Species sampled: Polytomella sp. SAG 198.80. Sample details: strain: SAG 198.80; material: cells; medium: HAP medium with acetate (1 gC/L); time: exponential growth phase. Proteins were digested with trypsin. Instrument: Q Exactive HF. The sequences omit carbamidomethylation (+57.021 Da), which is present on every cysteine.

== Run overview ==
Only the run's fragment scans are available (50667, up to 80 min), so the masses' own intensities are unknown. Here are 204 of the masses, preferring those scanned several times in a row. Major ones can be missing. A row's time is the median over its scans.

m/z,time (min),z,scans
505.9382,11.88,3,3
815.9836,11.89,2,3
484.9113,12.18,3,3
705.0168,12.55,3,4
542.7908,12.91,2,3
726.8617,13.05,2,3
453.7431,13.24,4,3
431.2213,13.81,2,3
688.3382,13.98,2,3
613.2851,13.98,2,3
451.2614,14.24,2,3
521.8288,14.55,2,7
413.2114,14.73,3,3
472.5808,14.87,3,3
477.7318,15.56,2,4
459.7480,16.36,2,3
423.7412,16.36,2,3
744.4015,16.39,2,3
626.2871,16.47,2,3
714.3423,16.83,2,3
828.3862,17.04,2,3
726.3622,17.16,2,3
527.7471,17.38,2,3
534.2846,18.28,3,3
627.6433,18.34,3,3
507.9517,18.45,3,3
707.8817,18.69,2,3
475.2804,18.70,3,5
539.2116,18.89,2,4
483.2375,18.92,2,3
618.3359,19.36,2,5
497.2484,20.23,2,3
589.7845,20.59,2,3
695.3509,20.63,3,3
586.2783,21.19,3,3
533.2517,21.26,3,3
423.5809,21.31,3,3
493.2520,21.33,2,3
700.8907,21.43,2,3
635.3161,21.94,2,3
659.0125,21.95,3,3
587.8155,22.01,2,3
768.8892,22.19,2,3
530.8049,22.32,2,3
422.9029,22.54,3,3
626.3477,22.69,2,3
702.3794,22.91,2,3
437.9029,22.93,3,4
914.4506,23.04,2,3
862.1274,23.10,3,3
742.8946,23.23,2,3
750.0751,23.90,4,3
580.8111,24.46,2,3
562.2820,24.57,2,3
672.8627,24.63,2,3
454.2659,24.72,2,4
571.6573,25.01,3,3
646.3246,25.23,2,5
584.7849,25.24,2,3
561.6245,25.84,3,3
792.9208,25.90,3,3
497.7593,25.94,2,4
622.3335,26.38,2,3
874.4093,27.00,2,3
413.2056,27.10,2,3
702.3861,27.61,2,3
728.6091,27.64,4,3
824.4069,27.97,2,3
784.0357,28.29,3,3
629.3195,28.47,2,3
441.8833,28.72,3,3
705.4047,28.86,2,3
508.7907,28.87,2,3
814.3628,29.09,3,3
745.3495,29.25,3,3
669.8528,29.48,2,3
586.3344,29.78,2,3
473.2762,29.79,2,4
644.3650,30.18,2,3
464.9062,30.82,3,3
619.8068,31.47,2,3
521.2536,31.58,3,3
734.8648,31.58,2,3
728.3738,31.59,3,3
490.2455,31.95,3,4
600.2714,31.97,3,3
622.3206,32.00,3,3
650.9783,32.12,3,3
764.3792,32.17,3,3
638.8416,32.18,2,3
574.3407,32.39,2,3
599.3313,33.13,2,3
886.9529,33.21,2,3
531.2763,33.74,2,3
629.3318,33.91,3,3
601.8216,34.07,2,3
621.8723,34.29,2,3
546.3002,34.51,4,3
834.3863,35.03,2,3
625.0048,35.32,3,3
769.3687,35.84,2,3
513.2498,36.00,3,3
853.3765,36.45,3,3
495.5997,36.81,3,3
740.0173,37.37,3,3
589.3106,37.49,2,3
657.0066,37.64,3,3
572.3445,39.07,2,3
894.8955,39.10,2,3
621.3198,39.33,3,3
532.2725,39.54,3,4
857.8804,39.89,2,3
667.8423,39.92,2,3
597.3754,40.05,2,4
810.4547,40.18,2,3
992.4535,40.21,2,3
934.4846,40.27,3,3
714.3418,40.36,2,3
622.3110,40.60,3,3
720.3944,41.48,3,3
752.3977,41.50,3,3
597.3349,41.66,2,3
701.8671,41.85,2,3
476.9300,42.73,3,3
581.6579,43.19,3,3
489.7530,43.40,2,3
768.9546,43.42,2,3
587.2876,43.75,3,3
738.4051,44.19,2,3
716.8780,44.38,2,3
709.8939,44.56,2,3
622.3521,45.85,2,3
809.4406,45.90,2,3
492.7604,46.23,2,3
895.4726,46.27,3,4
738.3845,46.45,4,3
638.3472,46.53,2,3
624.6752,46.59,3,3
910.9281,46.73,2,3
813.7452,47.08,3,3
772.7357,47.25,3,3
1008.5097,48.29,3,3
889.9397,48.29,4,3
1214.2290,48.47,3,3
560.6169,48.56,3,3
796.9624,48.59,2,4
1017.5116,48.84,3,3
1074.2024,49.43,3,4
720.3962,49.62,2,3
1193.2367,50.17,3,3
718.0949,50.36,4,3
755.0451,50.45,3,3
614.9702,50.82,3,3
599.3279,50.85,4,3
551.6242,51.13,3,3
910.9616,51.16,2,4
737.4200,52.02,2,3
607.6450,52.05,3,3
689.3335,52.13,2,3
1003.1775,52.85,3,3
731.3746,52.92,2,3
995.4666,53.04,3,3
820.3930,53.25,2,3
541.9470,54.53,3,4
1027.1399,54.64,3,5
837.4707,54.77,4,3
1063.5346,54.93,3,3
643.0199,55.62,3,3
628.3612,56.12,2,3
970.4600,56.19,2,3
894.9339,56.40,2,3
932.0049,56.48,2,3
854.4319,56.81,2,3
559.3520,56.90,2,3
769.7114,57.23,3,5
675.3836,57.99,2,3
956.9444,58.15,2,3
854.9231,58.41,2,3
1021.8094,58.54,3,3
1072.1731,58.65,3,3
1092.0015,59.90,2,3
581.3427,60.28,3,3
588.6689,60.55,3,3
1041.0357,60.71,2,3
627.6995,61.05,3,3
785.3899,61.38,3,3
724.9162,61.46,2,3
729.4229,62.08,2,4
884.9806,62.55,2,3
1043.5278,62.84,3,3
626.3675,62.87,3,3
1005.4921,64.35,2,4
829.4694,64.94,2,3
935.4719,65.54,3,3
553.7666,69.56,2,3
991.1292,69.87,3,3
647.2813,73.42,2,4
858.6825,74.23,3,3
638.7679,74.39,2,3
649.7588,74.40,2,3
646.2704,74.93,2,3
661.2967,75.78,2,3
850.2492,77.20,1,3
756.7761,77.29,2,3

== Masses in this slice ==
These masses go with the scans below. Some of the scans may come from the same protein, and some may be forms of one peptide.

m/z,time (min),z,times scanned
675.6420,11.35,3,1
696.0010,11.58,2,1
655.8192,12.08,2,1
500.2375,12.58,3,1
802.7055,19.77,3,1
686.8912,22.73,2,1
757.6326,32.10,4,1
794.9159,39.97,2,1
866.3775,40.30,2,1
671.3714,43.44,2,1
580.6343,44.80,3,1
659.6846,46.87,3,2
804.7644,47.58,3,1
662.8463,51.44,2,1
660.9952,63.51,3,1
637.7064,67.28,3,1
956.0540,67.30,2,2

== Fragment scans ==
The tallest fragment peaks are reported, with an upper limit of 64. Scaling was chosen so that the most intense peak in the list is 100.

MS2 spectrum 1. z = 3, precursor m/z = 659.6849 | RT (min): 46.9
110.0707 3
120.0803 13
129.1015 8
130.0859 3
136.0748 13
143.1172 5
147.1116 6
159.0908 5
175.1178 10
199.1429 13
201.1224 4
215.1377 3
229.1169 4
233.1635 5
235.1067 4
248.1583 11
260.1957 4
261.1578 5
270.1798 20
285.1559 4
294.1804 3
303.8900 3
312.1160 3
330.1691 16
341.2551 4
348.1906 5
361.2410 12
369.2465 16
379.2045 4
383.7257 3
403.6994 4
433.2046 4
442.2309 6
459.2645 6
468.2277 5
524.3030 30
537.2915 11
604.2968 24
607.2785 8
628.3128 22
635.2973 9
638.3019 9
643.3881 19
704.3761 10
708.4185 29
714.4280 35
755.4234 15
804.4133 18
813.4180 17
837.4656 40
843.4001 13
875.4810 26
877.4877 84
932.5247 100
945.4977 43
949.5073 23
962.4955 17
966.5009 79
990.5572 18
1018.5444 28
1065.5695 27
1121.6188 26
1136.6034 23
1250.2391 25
Matched peaks:
- 129.1015: y(1)-H2O
- 130.0859: y(1)-NH3
- 136.0748: imm. Y
- 147.1116: y(1)
- 199.1429: b(2)
- 248.1583: y(2)
- 270.1798: b(3)
- 348.1906: internal-ALY
- 361.2410: y(3)
- 369.2465: b(4)
- 524.3030: y(4)
- 708.4185: y(6)
- 837.4656: y(7)
- 966.5009: y(8)
- 1065.5695: y(9)
- 1136.6034: y(10)
Top hit: VVAVVGGGDSAVEEALYLTK
Posterior probability: 0.99

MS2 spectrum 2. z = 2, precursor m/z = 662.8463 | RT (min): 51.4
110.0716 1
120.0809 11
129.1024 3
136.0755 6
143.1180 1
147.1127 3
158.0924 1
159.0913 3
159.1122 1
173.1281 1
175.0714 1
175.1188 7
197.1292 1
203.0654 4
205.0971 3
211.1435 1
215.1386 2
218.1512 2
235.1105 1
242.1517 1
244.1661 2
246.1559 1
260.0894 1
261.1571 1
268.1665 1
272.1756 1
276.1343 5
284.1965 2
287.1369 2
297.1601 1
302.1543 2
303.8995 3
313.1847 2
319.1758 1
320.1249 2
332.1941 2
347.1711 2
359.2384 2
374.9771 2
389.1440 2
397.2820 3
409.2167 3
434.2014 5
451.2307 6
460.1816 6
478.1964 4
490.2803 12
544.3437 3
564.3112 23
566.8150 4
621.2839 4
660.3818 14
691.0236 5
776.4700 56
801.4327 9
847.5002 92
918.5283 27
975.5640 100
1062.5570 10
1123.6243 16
Matched peaks:
- 120.0809: imm. F
- 158.0924: y(1)-NH3
- 175.0714: a(2)
- 175.1188: y(1)
- 203.0654: b(2)
- 205.0971: internal-FG
- 261.1571: internal-IF
- 276.1343: internal-FGA
- 284.1965: internal-ALV
- 287.1369: y(2)-NH3
- 313.1847: internal-GAAL
- 320.1249: internal-DFG
- 347.1711: internal-FGAA
- 389.1440: b(4)-H2O
- 397.2820: internal-ALVI
- 434.2014: y(3)-NH3
- 451.2307: y(3)
- 460.1816: b(5)-H2O
- 478.1964: b(5)
- 564.3112: y(4)
- 776.4700: y(6)
- 847.5002: y(7)
- 918.5283: y(8)
- 975.5640: y(9)
Top hit: SDFGAALVIFER
Posterior probability: 0.99

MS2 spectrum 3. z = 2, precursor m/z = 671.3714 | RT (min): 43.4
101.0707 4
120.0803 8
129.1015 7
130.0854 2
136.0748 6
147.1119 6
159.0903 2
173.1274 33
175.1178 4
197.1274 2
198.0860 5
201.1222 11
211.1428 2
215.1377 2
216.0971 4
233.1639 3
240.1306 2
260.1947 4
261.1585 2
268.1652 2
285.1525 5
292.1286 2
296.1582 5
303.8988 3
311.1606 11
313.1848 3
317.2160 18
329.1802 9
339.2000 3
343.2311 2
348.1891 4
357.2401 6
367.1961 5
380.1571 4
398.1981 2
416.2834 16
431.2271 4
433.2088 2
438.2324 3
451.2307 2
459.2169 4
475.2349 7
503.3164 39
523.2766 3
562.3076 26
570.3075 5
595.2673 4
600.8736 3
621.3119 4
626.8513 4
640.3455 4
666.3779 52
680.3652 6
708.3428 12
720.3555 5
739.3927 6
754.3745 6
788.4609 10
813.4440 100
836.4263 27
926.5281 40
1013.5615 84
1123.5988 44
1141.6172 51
Matched peaks:
- 101.0707: imm. Q
- 120.0803: imm. F
- 129.1015: y(1)-H2O
- 130.0854: y(1)-NH3
- 136.0748: imm. Y
- 147.1119: y(1)
- 173.1274: a(2)
- 198.0860: internal-QS-H2O
- 201.1222: b(2)
- 216.0971: internal-QS
- 233.1639: internal-IF-CO
- 260.1947: y(2)
- 261.1585: internal-IF
- 317.2160: y(3)
- 329.1802: b(3)
- 348.1891: internal-SIF
- 398.1981: b(4)-H2O
- 416.2834: y(4)
- 503.3164: y(5)
- 562.3076: y(10)-H2O^2
- 666.3779: y(6)
- 813.4440: y(7)
- 926.5281: y(8)
- 1013.5615: y(9)
- 1123.5988: y(10)-H2O
- 1141.6172: y(10)
Top hit: TVQSIFYSVGLK
Posterior probability: 0.99

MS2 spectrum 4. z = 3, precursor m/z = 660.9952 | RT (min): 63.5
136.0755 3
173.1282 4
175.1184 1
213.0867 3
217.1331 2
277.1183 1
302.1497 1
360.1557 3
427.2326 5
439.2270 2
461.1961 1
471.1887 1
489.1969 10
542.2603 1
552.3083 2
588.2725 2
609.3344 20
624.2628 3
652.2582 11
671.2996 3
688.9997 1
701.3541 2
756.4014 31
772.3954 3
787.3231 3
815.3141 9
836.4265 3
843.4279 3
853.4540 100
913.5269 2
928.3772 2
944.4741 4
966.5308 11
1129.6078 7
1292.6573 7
Matched peaks:
- 136.0755: imm. Y
- 173.1282: a(2)
- 175.1184: y(1)
- 213.0867: internal-PD
- 277.1183: internal-FE
- 302.1497: internal-PFG
- 360.1557: internal-PDF
- 427.2326: y(7)^2
- 439.2270: y(3)
- 489.1969: internal-PDFE
- 542.2603: b(5)-H2O
- 552.3083: y(4)
- 609.3344: y(5)
- 652.2582: internal-PDFEY
- 671.2996: b(6)-H2O
- 756.4014: y(6)
- 836.4265: y(7)-NH3
- 853.4540: y(7)
- 966.5308: y(8)
- 1129.6078: y(9)
- 1292.6573: y(10)
Top hit: SLPDFEYYLPFGLTYR
Posterior probability: 0.99

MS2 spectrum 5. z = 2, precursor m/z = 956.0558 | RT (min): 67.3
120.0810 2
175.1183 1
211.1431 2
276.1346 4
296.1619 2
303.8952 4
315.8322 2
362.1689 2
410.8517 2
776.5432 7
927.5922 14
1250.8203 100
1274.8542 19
Matched peaks:
- 120.0810: imm. F
- 175.1183: y(1)
- 211.1431: internal-PL
- 276.1346: b(2)
- 927.5922: y(9)
- 1250.8203: y(12)
Top hit: FQAGEQPLLASLLGVVLR
Posterior probability: 0.60

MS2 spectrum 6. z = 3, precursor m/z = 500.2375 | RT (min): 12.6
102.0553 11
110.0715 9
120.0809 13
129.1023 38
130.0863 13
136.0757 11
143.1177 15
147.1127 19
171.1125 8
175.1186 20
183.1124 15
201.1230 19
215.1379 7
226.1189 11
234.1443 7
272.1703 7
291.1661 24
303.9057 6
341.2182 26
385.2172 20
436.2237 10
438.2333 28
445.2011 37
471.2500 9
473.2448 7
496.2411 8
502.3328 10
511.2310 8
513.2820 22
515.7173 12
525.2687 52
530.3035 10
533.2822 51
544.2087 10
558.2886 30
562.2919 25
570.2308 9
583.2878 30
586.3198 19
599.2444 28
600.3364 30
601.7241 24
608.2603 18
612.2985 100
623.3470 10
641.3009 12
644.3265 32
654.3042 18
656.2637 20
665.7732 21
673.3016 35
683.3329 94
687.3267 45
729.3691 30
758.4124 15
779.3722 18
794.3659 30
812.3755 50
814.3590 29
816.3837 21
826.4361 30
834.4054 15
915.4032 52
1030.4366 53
Matched peaks:
- 102.0553: imm. E
- 120.0809: imm. F
- 129.1023: y(1)-H2O
- 130.0863: y(1)-NH3
- 147.1127: y(1)
- 226.1189: b(2)-NH3
- 234.1443: y(2)
- 291.1661: y(3)
- 438.2333: y(4)
- 445.2011: b(4)
- 525.2687: y(5)
- 558.2886: b(5)
- 612.2985: y(6)
- 683.3329: y(7)
- 687.3267: b(6)
- 794.3659: y(8)-H2O
- 812.3755: y(8)
- 816.3837: b(7)
Top hit: NKSDLEEASSFGSK
Posterior probability: 0.99

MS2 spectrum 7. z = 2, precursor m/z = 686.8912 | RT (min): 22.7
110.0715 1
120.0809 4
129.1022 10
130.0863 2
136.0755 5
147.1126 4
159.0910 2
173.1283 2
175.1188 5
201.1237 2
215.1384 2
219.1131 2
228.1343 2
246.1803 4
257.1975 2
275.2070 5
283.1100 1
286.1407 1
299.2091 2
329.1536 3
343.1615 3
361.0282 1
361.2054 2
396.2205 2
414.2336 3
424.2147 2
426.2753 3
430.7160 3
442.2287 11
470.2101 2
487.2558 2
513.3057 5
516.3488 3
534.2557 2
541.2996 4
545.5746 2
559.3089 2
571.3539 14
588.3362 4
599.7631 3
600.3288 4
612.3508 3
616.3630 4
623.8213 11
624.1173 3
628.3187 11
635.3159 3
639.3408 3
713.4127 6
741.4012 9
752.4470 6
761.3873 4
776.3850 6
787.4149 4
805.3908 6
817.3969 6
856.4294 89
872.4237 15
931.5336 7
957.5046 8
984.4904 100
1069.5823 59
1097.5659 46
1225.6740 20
Matched peaks:
- 129.1022: y(1)-H2O
- 130.0863: y(1)-NH3
- 147.1126: y(1)
- 159.0910: imm. W
- 257.1975: y(2)-H2O
- 275.2070: y(2)
- 329.1536: b(3)
- 513.3057: y(8)-H2O^2
- 516.3488: y(4)
- 628.3187: b(5)
- 713.4127: a(6)
- 741.4012: b(6)
- 856.4294: b(7)
- 984.4904: b(8)
- 1069.5823: a(9)
- 1097.5659: b(9)
- 1225.6740: b(10)
Top hit: GRDWIIDQIKK picked at isotope +1
Posterior probability: 0.85

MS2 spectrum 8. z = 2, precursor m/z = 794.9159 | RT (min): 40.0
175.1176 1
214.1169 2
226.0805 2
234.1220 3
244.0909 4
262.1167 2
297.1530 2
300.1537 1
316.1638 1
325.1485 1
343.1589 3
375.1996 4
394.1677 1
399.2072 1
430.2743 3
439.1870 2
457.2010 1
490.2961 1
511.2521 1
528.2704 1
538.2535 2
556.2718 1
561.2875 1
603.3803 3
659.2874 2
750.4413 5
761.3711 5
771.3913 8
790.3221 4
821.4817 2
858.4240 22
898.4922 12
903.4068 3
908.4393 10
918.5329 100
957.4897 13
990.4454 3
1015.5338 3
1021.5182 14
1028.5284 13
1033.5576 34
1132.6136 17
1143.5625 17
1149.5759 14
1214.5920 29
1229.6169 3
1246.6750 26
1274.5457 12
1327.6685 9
Matched peaks:
- 175.1176: y(1)
- 214.1169: internal-NV
- 226.0805: b(2)-H2O
- 244.0909: b(2)
- 316.1638: internal-PAF
- 325.1485: b(3)-H2O
- 343.1589: b(3)
- 439.1870: b(4)-H2O
- 457.2010: b(4)
- 490.2961: y(4)
- 528.2704: a(5)
- 538.2535: b(5)-H2O
- 556.2718: b(5)
- 603.3803: y(5)
- 750.4413: y(6)
- 821.4817: y(7)
- 918.5329: y(8)
- 1033.5576: y(9)
- 1132.6136: y(10)
- 1246.6750: y(11)
Top hit: ENVNVDPAFLTITR
Posterior probability: 0.99
Probable second peptide in the scan: AQADLIDWQGSGM[Oxidation]SIMEMSHR [z=3] - y(3) 399.2072, y(5) 659.2874, y(6) 790.3221, y(7) 903.4068, y(8) 990.4454

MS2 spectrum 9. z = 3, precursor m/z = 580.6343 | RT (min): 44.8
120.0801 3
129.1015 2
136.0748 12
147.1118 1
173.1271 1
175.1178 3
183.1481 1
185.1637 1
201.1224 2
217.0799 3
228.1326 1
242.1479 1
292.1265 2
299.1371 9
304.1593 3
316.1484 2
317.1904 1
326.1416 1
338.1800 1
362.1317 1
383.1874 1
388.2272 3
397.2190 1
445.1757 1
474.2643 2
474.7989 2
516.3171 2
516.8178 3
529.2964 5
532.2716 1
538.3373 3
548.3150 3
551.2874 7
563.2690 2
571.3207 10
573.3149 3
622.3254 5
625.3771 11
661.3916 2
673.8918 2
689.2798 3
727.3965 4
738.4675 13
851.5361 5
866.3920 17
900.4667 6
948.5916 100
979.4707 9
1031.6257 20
Matched peaks:
- 136.0748: imm. Y
- 175.1178: y(1)
- 185.1637: a(2)
- 317.1904: y(3)
- 388.2272: y(4)
- 551.2874: y(5)
- 622.3254: y(6)
- 866.3920: y(8)
- 979.4707: y(9)
Top hit: VIASYQVLEDAYAAAR
Posterior probability: 0.90
Probable second peptide in the scan: YYDTVM[Oxidation]PLLSHILR [z=3] - y(4) 538.3373, y(5) 625.3771, y(7) 851.5361, y(8) 948.5916

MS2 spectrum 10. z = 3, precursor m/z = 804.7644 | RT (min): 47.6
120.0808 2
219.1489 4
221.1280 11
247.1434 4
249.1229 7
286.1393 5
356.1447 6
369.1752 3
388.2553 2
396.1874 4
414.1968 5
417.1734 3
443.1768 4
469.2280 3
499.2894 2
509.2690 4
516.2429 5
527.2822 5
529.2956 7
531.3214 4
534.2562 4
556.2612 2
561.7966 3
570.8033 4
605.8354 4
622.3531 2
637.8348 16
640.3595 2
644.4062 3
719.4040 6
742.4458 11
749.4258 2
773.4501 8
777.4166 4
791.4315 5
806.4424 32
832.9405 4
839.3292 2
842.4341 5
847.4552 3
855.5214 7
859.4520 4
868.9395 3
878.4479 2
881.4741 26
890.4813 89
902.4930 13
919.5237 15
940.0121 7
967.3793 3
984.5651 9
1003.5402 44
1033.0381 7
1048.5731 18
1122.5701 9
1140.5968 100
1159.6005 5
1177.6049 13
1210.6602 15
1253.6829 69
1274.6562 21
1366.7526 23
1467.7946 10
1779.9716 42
Matched peaks:
- 120.0808: imm. F
- 219.1489: internal-FV-CO
- 221.1280: a(2)
- 247.1434: internal-FV
- 249.1229: b(2)
- 286.1393: internal-VDA
- 414.1968: internal-PTNT
- 516.2429: b(5)-H2O
- 527.2822: internal-PTNTL
- 531.3214: y(5)
- 534.2562: b(5)
- 561.7966: y(10)-H2O^2
- 570.8033: y(10)^2
- 644.4062: y(6)
- 773.4501: y(7)
- 791.4315: y(14)^2
- 832.9405: y(15)-H2O^2
- 881.4741: y(16)-H2O^2
- 890.4813: y(16)^2
- 902.4930: y(8)
- 940.0121: y(17)^2
- 1003.5402: y(9)
- 1033.0381: y(19)^2
- 1140.5968: y(10)
- 1159.6005: b(11)
- 1253.6829: y(11)
- 1366.7526: y(12)
- 1779.9716: y(16)
Top hit: TFVDAVPTNTLLHTEEIATLAR
Posterior probability: 0.99

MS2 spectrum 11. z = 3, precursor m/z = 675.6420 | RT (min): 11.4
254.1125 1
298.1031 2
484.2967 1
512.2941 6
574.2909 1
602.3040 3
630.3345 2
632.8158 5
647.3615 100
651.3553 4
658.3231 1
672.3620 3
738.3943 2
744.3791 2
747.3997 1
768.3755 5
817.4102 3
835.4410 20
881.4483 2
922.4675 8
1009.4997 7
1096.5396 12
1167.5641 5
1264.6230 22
Matched peaks:
- 298.1031: b(3)-H2O
- 632.8158: y(12)^2
- 651.3553: y(5)
- 738.3943: y(6)
- 768.3755: y(15)^2
- 835.4410: y(7)
- 922.4675: y(8)
- 1009.4997: y(9)
- 1096.5396: y(10)
- 1167.5641: y(11)
- 1264.6230: y(12)
Top hit: EADSSPSSPASSSPSPEHLR
Posterior probability: 0.90

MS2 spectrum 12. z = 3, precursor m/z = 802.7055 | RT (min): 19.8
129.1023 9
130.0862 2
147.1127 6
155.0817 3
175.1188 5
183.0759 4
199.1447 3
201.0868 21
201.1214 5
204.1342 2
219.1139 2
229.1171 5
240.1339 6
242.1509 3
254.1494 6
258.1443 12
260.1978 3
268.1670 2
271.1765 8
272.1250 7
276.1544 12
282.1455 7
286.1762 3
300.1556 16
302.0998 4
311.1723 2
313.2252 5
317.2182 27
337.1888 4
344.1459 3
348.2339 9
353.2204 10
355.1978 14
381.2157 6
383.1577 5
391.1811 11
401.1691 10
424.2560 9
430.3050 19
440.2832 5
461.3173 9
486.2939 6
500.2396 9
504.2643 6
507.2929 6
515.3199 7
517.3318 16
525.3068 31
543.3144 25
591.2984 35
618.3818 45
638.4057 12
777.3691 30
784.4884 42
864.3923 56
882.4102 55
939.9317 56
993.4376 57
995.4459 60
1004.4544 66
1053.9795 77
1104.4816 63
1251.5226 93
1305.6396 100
Matched peaks:
- 129.1023: y(1)-H2O
- 130.0862: y(1)-NH3
- 147.1127: y(1)
- 183.0759: b(2)-H2O
- 199.1447: internal-VV
- 201.0868: b(2)
- 201.1214: internal-SL
- 229.1171: internal-VE
- 258.1443: y(2)-H2O
- 272.1250: internal-DGV
- 276.1544: y(2)
- 282.1455: b(3)-H2O
- 300.1556: b(3)
- 302.0998: internal-EDG
- 344.1459: internal-VED
- 381.2157: b(4)-H2O
- 391.1811: y(3)
- 401.1691: internal-VEDG
- 504.2643: y(4)
- 591.2984: y(5)
- 777.3691: y(7)
- 864.3923: y(8)
- 882.4102: y(16)^2
- 939.9317: y(17)^2
- 993.4376: y(9)
- 995.4459: y(18)-H2O^2
- 1004.4544: y(18)^2
- 1053.9795: y(19)^2
- 1104.4816: y(10)-H2O
- 1251.5226: y(11)
Top hit: EAVVEDGVVEKEEESGESLDEK
Posterior probability: 0.99

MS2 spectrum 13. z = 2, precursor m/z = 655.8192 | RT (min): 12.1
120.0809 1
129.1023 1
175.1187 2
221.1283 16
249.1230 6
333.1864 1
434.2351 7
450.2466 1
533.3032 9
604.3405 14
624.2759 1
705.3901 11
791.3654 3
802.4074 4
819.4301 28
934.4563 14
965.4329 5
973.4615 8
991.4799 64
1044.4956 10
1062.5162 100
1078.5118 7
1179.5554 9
Matched peaks:
- 120.0809: imm. F
- 175.1187: y(1)
- 221.1283: a(2)
- 249.1230: b(2)
- 333.1864: y(3)
- 434.2351: y(4)
- 533.3032: y(5)
- 604.3405: y(6)
- 705.3901: y(7)
- 802.4074: y(8)-NH3
- 819.4301: y(8)
- 934.4563: y(9)
- 973.4615: y(10)-H2O
- 991.4799: y(10)
- 1044.4956: y(11)-H2O
- 1062.5162: y(11)
Top hit: TFAGDNTAVTASR
Posterior probability: 0.99

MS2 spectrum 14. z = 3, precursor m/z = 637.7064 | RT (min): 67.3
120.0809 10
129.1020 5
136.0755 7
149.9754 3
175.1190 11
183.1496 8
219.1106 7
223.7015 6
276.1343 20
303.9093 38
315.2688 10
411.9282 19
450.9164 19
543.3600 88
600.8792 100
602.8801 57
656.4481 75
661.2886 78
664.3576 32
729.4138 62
Matched peaks:
- 120.0809: imm. F
- 175.1190: y(1)
- 276.1343: b(2)
- 543.3600: y(5)
- 656.4481: y(6)
- 661.2886: b(6)
Top hit: FQAGEQPLLASLLGVVLR
Posterior probability: 0.90

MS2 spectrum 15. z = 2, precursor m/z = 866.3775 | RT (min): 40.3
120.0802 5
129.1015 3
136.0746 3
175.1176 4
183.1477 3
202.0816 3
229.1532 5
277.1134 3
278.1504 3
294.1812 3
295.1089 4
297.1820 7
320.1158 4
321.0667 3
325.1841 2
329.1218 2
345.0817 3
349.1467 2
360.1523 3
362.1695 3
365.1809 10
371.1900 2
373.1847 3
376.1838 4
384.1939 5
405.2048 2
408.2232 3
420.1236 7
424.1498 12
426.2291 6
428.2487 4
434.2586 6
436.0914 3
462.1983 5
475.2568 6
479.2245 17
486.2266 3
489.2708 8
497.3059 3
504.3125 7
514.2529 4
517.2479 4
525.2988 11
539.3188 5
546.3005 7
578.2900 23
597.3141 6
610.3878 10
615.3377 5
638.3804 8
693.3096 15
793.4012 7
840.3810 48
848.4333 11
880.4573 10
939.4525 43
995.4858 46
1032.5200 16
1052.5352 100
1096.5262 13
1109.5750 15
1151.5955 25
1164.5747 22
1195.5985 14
Matched peaks:
- 120.0802: imm. F
- 129.1015: y(1)-H2O
- 202.0816: internal-NS
- 278.1504: y(2)
- 321.0667: internal-CC
- 362.1695: internal-VFD
- 365.1809: y(3)
- 373.1847: internal-CVL
- 436.0914: internal-DCC
- 462.1983: y(4)-NH3
- 479.2245: y(4)
- 578.2900: y(5)
- 693.3096: y(6)
- 840.3810: y(7)
- 939.4525: y(8)
- 1052.5352: y(9)
- 1151.5955: y(10)
Top hit: GSDCCVLVFDVNSMK picked at isotope +1
Posterior probability: 0.99

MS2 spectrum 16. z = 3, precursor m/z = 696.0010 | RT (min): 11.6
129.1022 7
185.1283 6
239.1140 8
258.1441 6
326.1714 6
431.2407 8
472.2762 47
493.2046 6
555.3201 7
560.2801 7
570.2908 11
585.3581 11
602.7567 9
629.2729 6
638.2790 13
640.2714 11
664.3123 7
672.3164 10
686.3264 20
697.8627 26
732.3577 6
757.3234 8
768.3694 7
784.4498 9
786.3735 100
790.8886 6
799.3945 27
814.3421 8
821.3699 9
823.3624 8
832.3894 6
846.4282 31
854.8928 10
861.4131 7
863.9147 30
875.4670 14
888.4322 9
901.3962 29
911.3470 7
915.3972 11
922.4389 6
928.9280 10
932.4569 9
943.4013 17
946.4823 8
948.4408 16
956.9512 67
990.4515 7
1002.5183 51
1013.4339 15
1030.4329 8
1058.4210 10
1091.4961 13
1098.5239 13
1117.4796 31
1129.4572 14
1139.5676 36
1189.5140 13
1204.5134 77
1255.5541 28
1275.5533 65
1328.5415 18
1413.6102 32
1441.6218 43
Matched peaks:
- 129.1022: y(1)-H2O
- 258.1441: y(2)-H2O
- 472.2762: y(4)
- 585.3581: y(5)
- 784.4498: y(7)
- 790.8886: y(16)-NH3^2
- 799.3945: y(16)^2
- 863.9147: y(17)^2
- 948.4408: y(19)-NH3^2
- 956.9512: y(19)^2
Top hit: ATGEEGGRGENGGEAQLPVEK picked at isotope +1
Posterior probability: 0.90

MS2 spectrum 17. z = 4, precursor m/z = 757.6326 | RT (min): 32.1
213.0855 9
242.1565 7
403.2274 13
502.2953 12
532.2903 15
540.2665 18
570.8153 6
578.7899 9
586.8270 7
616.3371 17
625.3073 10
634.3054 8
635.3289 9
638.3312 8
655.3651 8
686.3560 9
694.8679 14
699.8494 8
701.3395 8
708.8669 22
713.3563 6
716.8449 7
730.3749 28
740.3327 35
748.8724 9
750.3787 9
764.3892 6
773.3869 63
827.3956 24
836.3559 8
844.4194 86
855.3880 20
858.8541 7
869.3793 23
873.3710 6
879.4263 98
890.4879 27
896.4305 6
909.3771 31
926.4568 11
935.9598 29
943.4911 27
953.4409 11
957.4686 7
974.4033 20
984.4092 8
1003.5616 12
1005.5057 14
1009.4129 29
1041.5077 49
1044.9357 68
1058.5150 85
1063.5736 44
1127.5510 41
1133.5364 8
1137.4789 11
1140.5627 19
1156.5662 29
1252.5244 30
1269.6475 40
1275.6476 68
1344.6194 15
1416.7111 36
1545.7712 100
Matched peaks:
- 213.0855: internal-PD
- 403.2274: y(4)
- 502.2953: y(5)
- 578.7899: b(10)^2
- 616.3371: y(6)
- 635.3289: b(11)^2
- 655.3651: b(6)
- 699.8494: b(12)-H2O^2
- 708.8669: b(12)^2
- 713.3563: y(7)-NH3
- 730.3749: y(7)
- 764.3892: b(13)-H2O^2
- 773.3869: b(13)^2
- 827.3956: y(8)-NH3
- 844.4194: y(8)
- 879.4263: b(15)^2
- 926.4568: y(9)-NH3
- 935.9598: b(16)^2
- 943.4911: y(9)
- 1058.5150: y(10)
- 1140.5627: y(11)-NH3
- 1156.5662: b(10)
- 1269.6475: b(11)
- 1416.7111: b(12)
- 1545.7712: b(13)
Top hit: VALKNEKEEDLFEPDLVDVNNNVNAAK
Posterior probability: 0.99

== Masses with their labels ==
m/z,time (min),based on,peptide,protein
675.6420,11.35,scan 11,EADSSPSSPASSSPSPEHLR,Suppressor of forked domain-containing protein (A0A7S0VQJ0)
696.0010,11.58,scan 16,ATGEEGGRGENGGEAQLPVEK picked at isotope +1,Suppressor of forked domain-containing protein (A0A7S0VQJ0)
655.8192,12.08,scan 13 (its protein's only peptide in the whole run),TFAGDNTAVTASR,Complex 1 LYR protein domain-containing protein (A0A7S0ULM7) (rests on one peptide)
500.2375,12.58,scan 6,NKSDLEEASSFGSK,Suppressor of forked domain-containing protein (A0A7S0VQJ0)
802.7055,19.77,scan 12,EAVVEDGVVEKEEESGESLDEK,Suppressor of forked domain-containing protein (A0A7S0VQJ0)
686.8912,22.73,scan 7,GRDWIIDQIKK picked at isotope +1,"NADH dehydrogenase [ubiquinone] flavoprotein 1, mitochondrial (A0A7S0V3A3)"
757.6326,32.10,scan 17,VALKNEKEEDLFEPDLVDVNNNVNAAK,Uncharacterized protein (A0A7S0VBD7)
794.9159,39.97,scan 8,ENVNVDPAFLTITR,Uncharacterized protein (A0A7S0VBD7)
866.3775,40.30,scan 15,GSDCCVLVFDVNSMK picked at isotope +1,Uncharacterized protein (A0A7S0VBD7)
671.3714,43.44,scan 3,TVQSIFYSVGLK,Uncharacterized protein (A0A7S0YAP9)
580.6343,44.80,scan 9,VIASYQVLEDAYAAAR,Pentacotripeptide-repeat region of PRORP domain-containing protein (A0A7S0UNA9)
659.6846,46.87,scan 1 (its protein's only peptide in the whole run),VVAVVGGGDSAVEEALYLTK,FAD/NAD(P)-binding domain-containing protein (A0A7S0YP33) (rests on one peptide)
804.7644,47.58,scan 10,TFVDAVPTNTLLHTEEIATLAR,Suppressor of forked domain-containing protein (A0A7S0VQJ0)
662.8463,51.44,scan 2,SDFGAALVIFER,Suppressor of forked domain-containing protein (A0A7S0VQJ0)
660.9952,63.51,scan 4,SLPDFEYYLPFGLTYR,Uncharacterized protein (A0A7S0YAP9)
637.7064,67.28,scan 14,FQAGEQPLLASLLGVVLR,Pentacotripeptide-repeat region of PRORP domain-containing protein (A0A7S0UNA9)
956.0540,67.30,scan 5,FQAGEQPLLASLLGVVLR (uncertain),"Pentacotripeptide-repeat region of PRORP domain-containing protein (A0A7S0UNA9), if the peptide is right"

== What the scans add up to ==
- Scans 2, 6, 10, 11, 12 and 16: 6 peptides of Suppressor of forked domain-containing protein (PPAR00522_LOCUS22301, A0A7S0VQJ0, Polytomella parva). These scans cover residues 226-247, 255-297, 303-322, 379-390 and 529-542 of its 632 residues.
- Scans 3 and 4: 2 peptides of Uncharacterized protein (PPAR00522_LOCUS2474, A0A7S0YAP9, Polytomella parva). These scans cover residues 7-18 and 28-43 of its 121 residues.
- Scans 8, 15 and 17: 3 peptides of Uncharacterized protein (PPAR00522_LOCUS17207, A0A7S0VBD7, Polytomella parva). These scans cover residues 79-93 and 160-200 of its 207 residues.
- Scans 9 and 14: 2 peptides of Pentacotripeptide-repeat region of PRORP domain-containing protein (PPAR00522_LOCUS437, A0A7S0UNA9, Polytomella parva). These scans cover residues 5-22 and 115-130 of its 318 residues. Scan 5 may belong here too.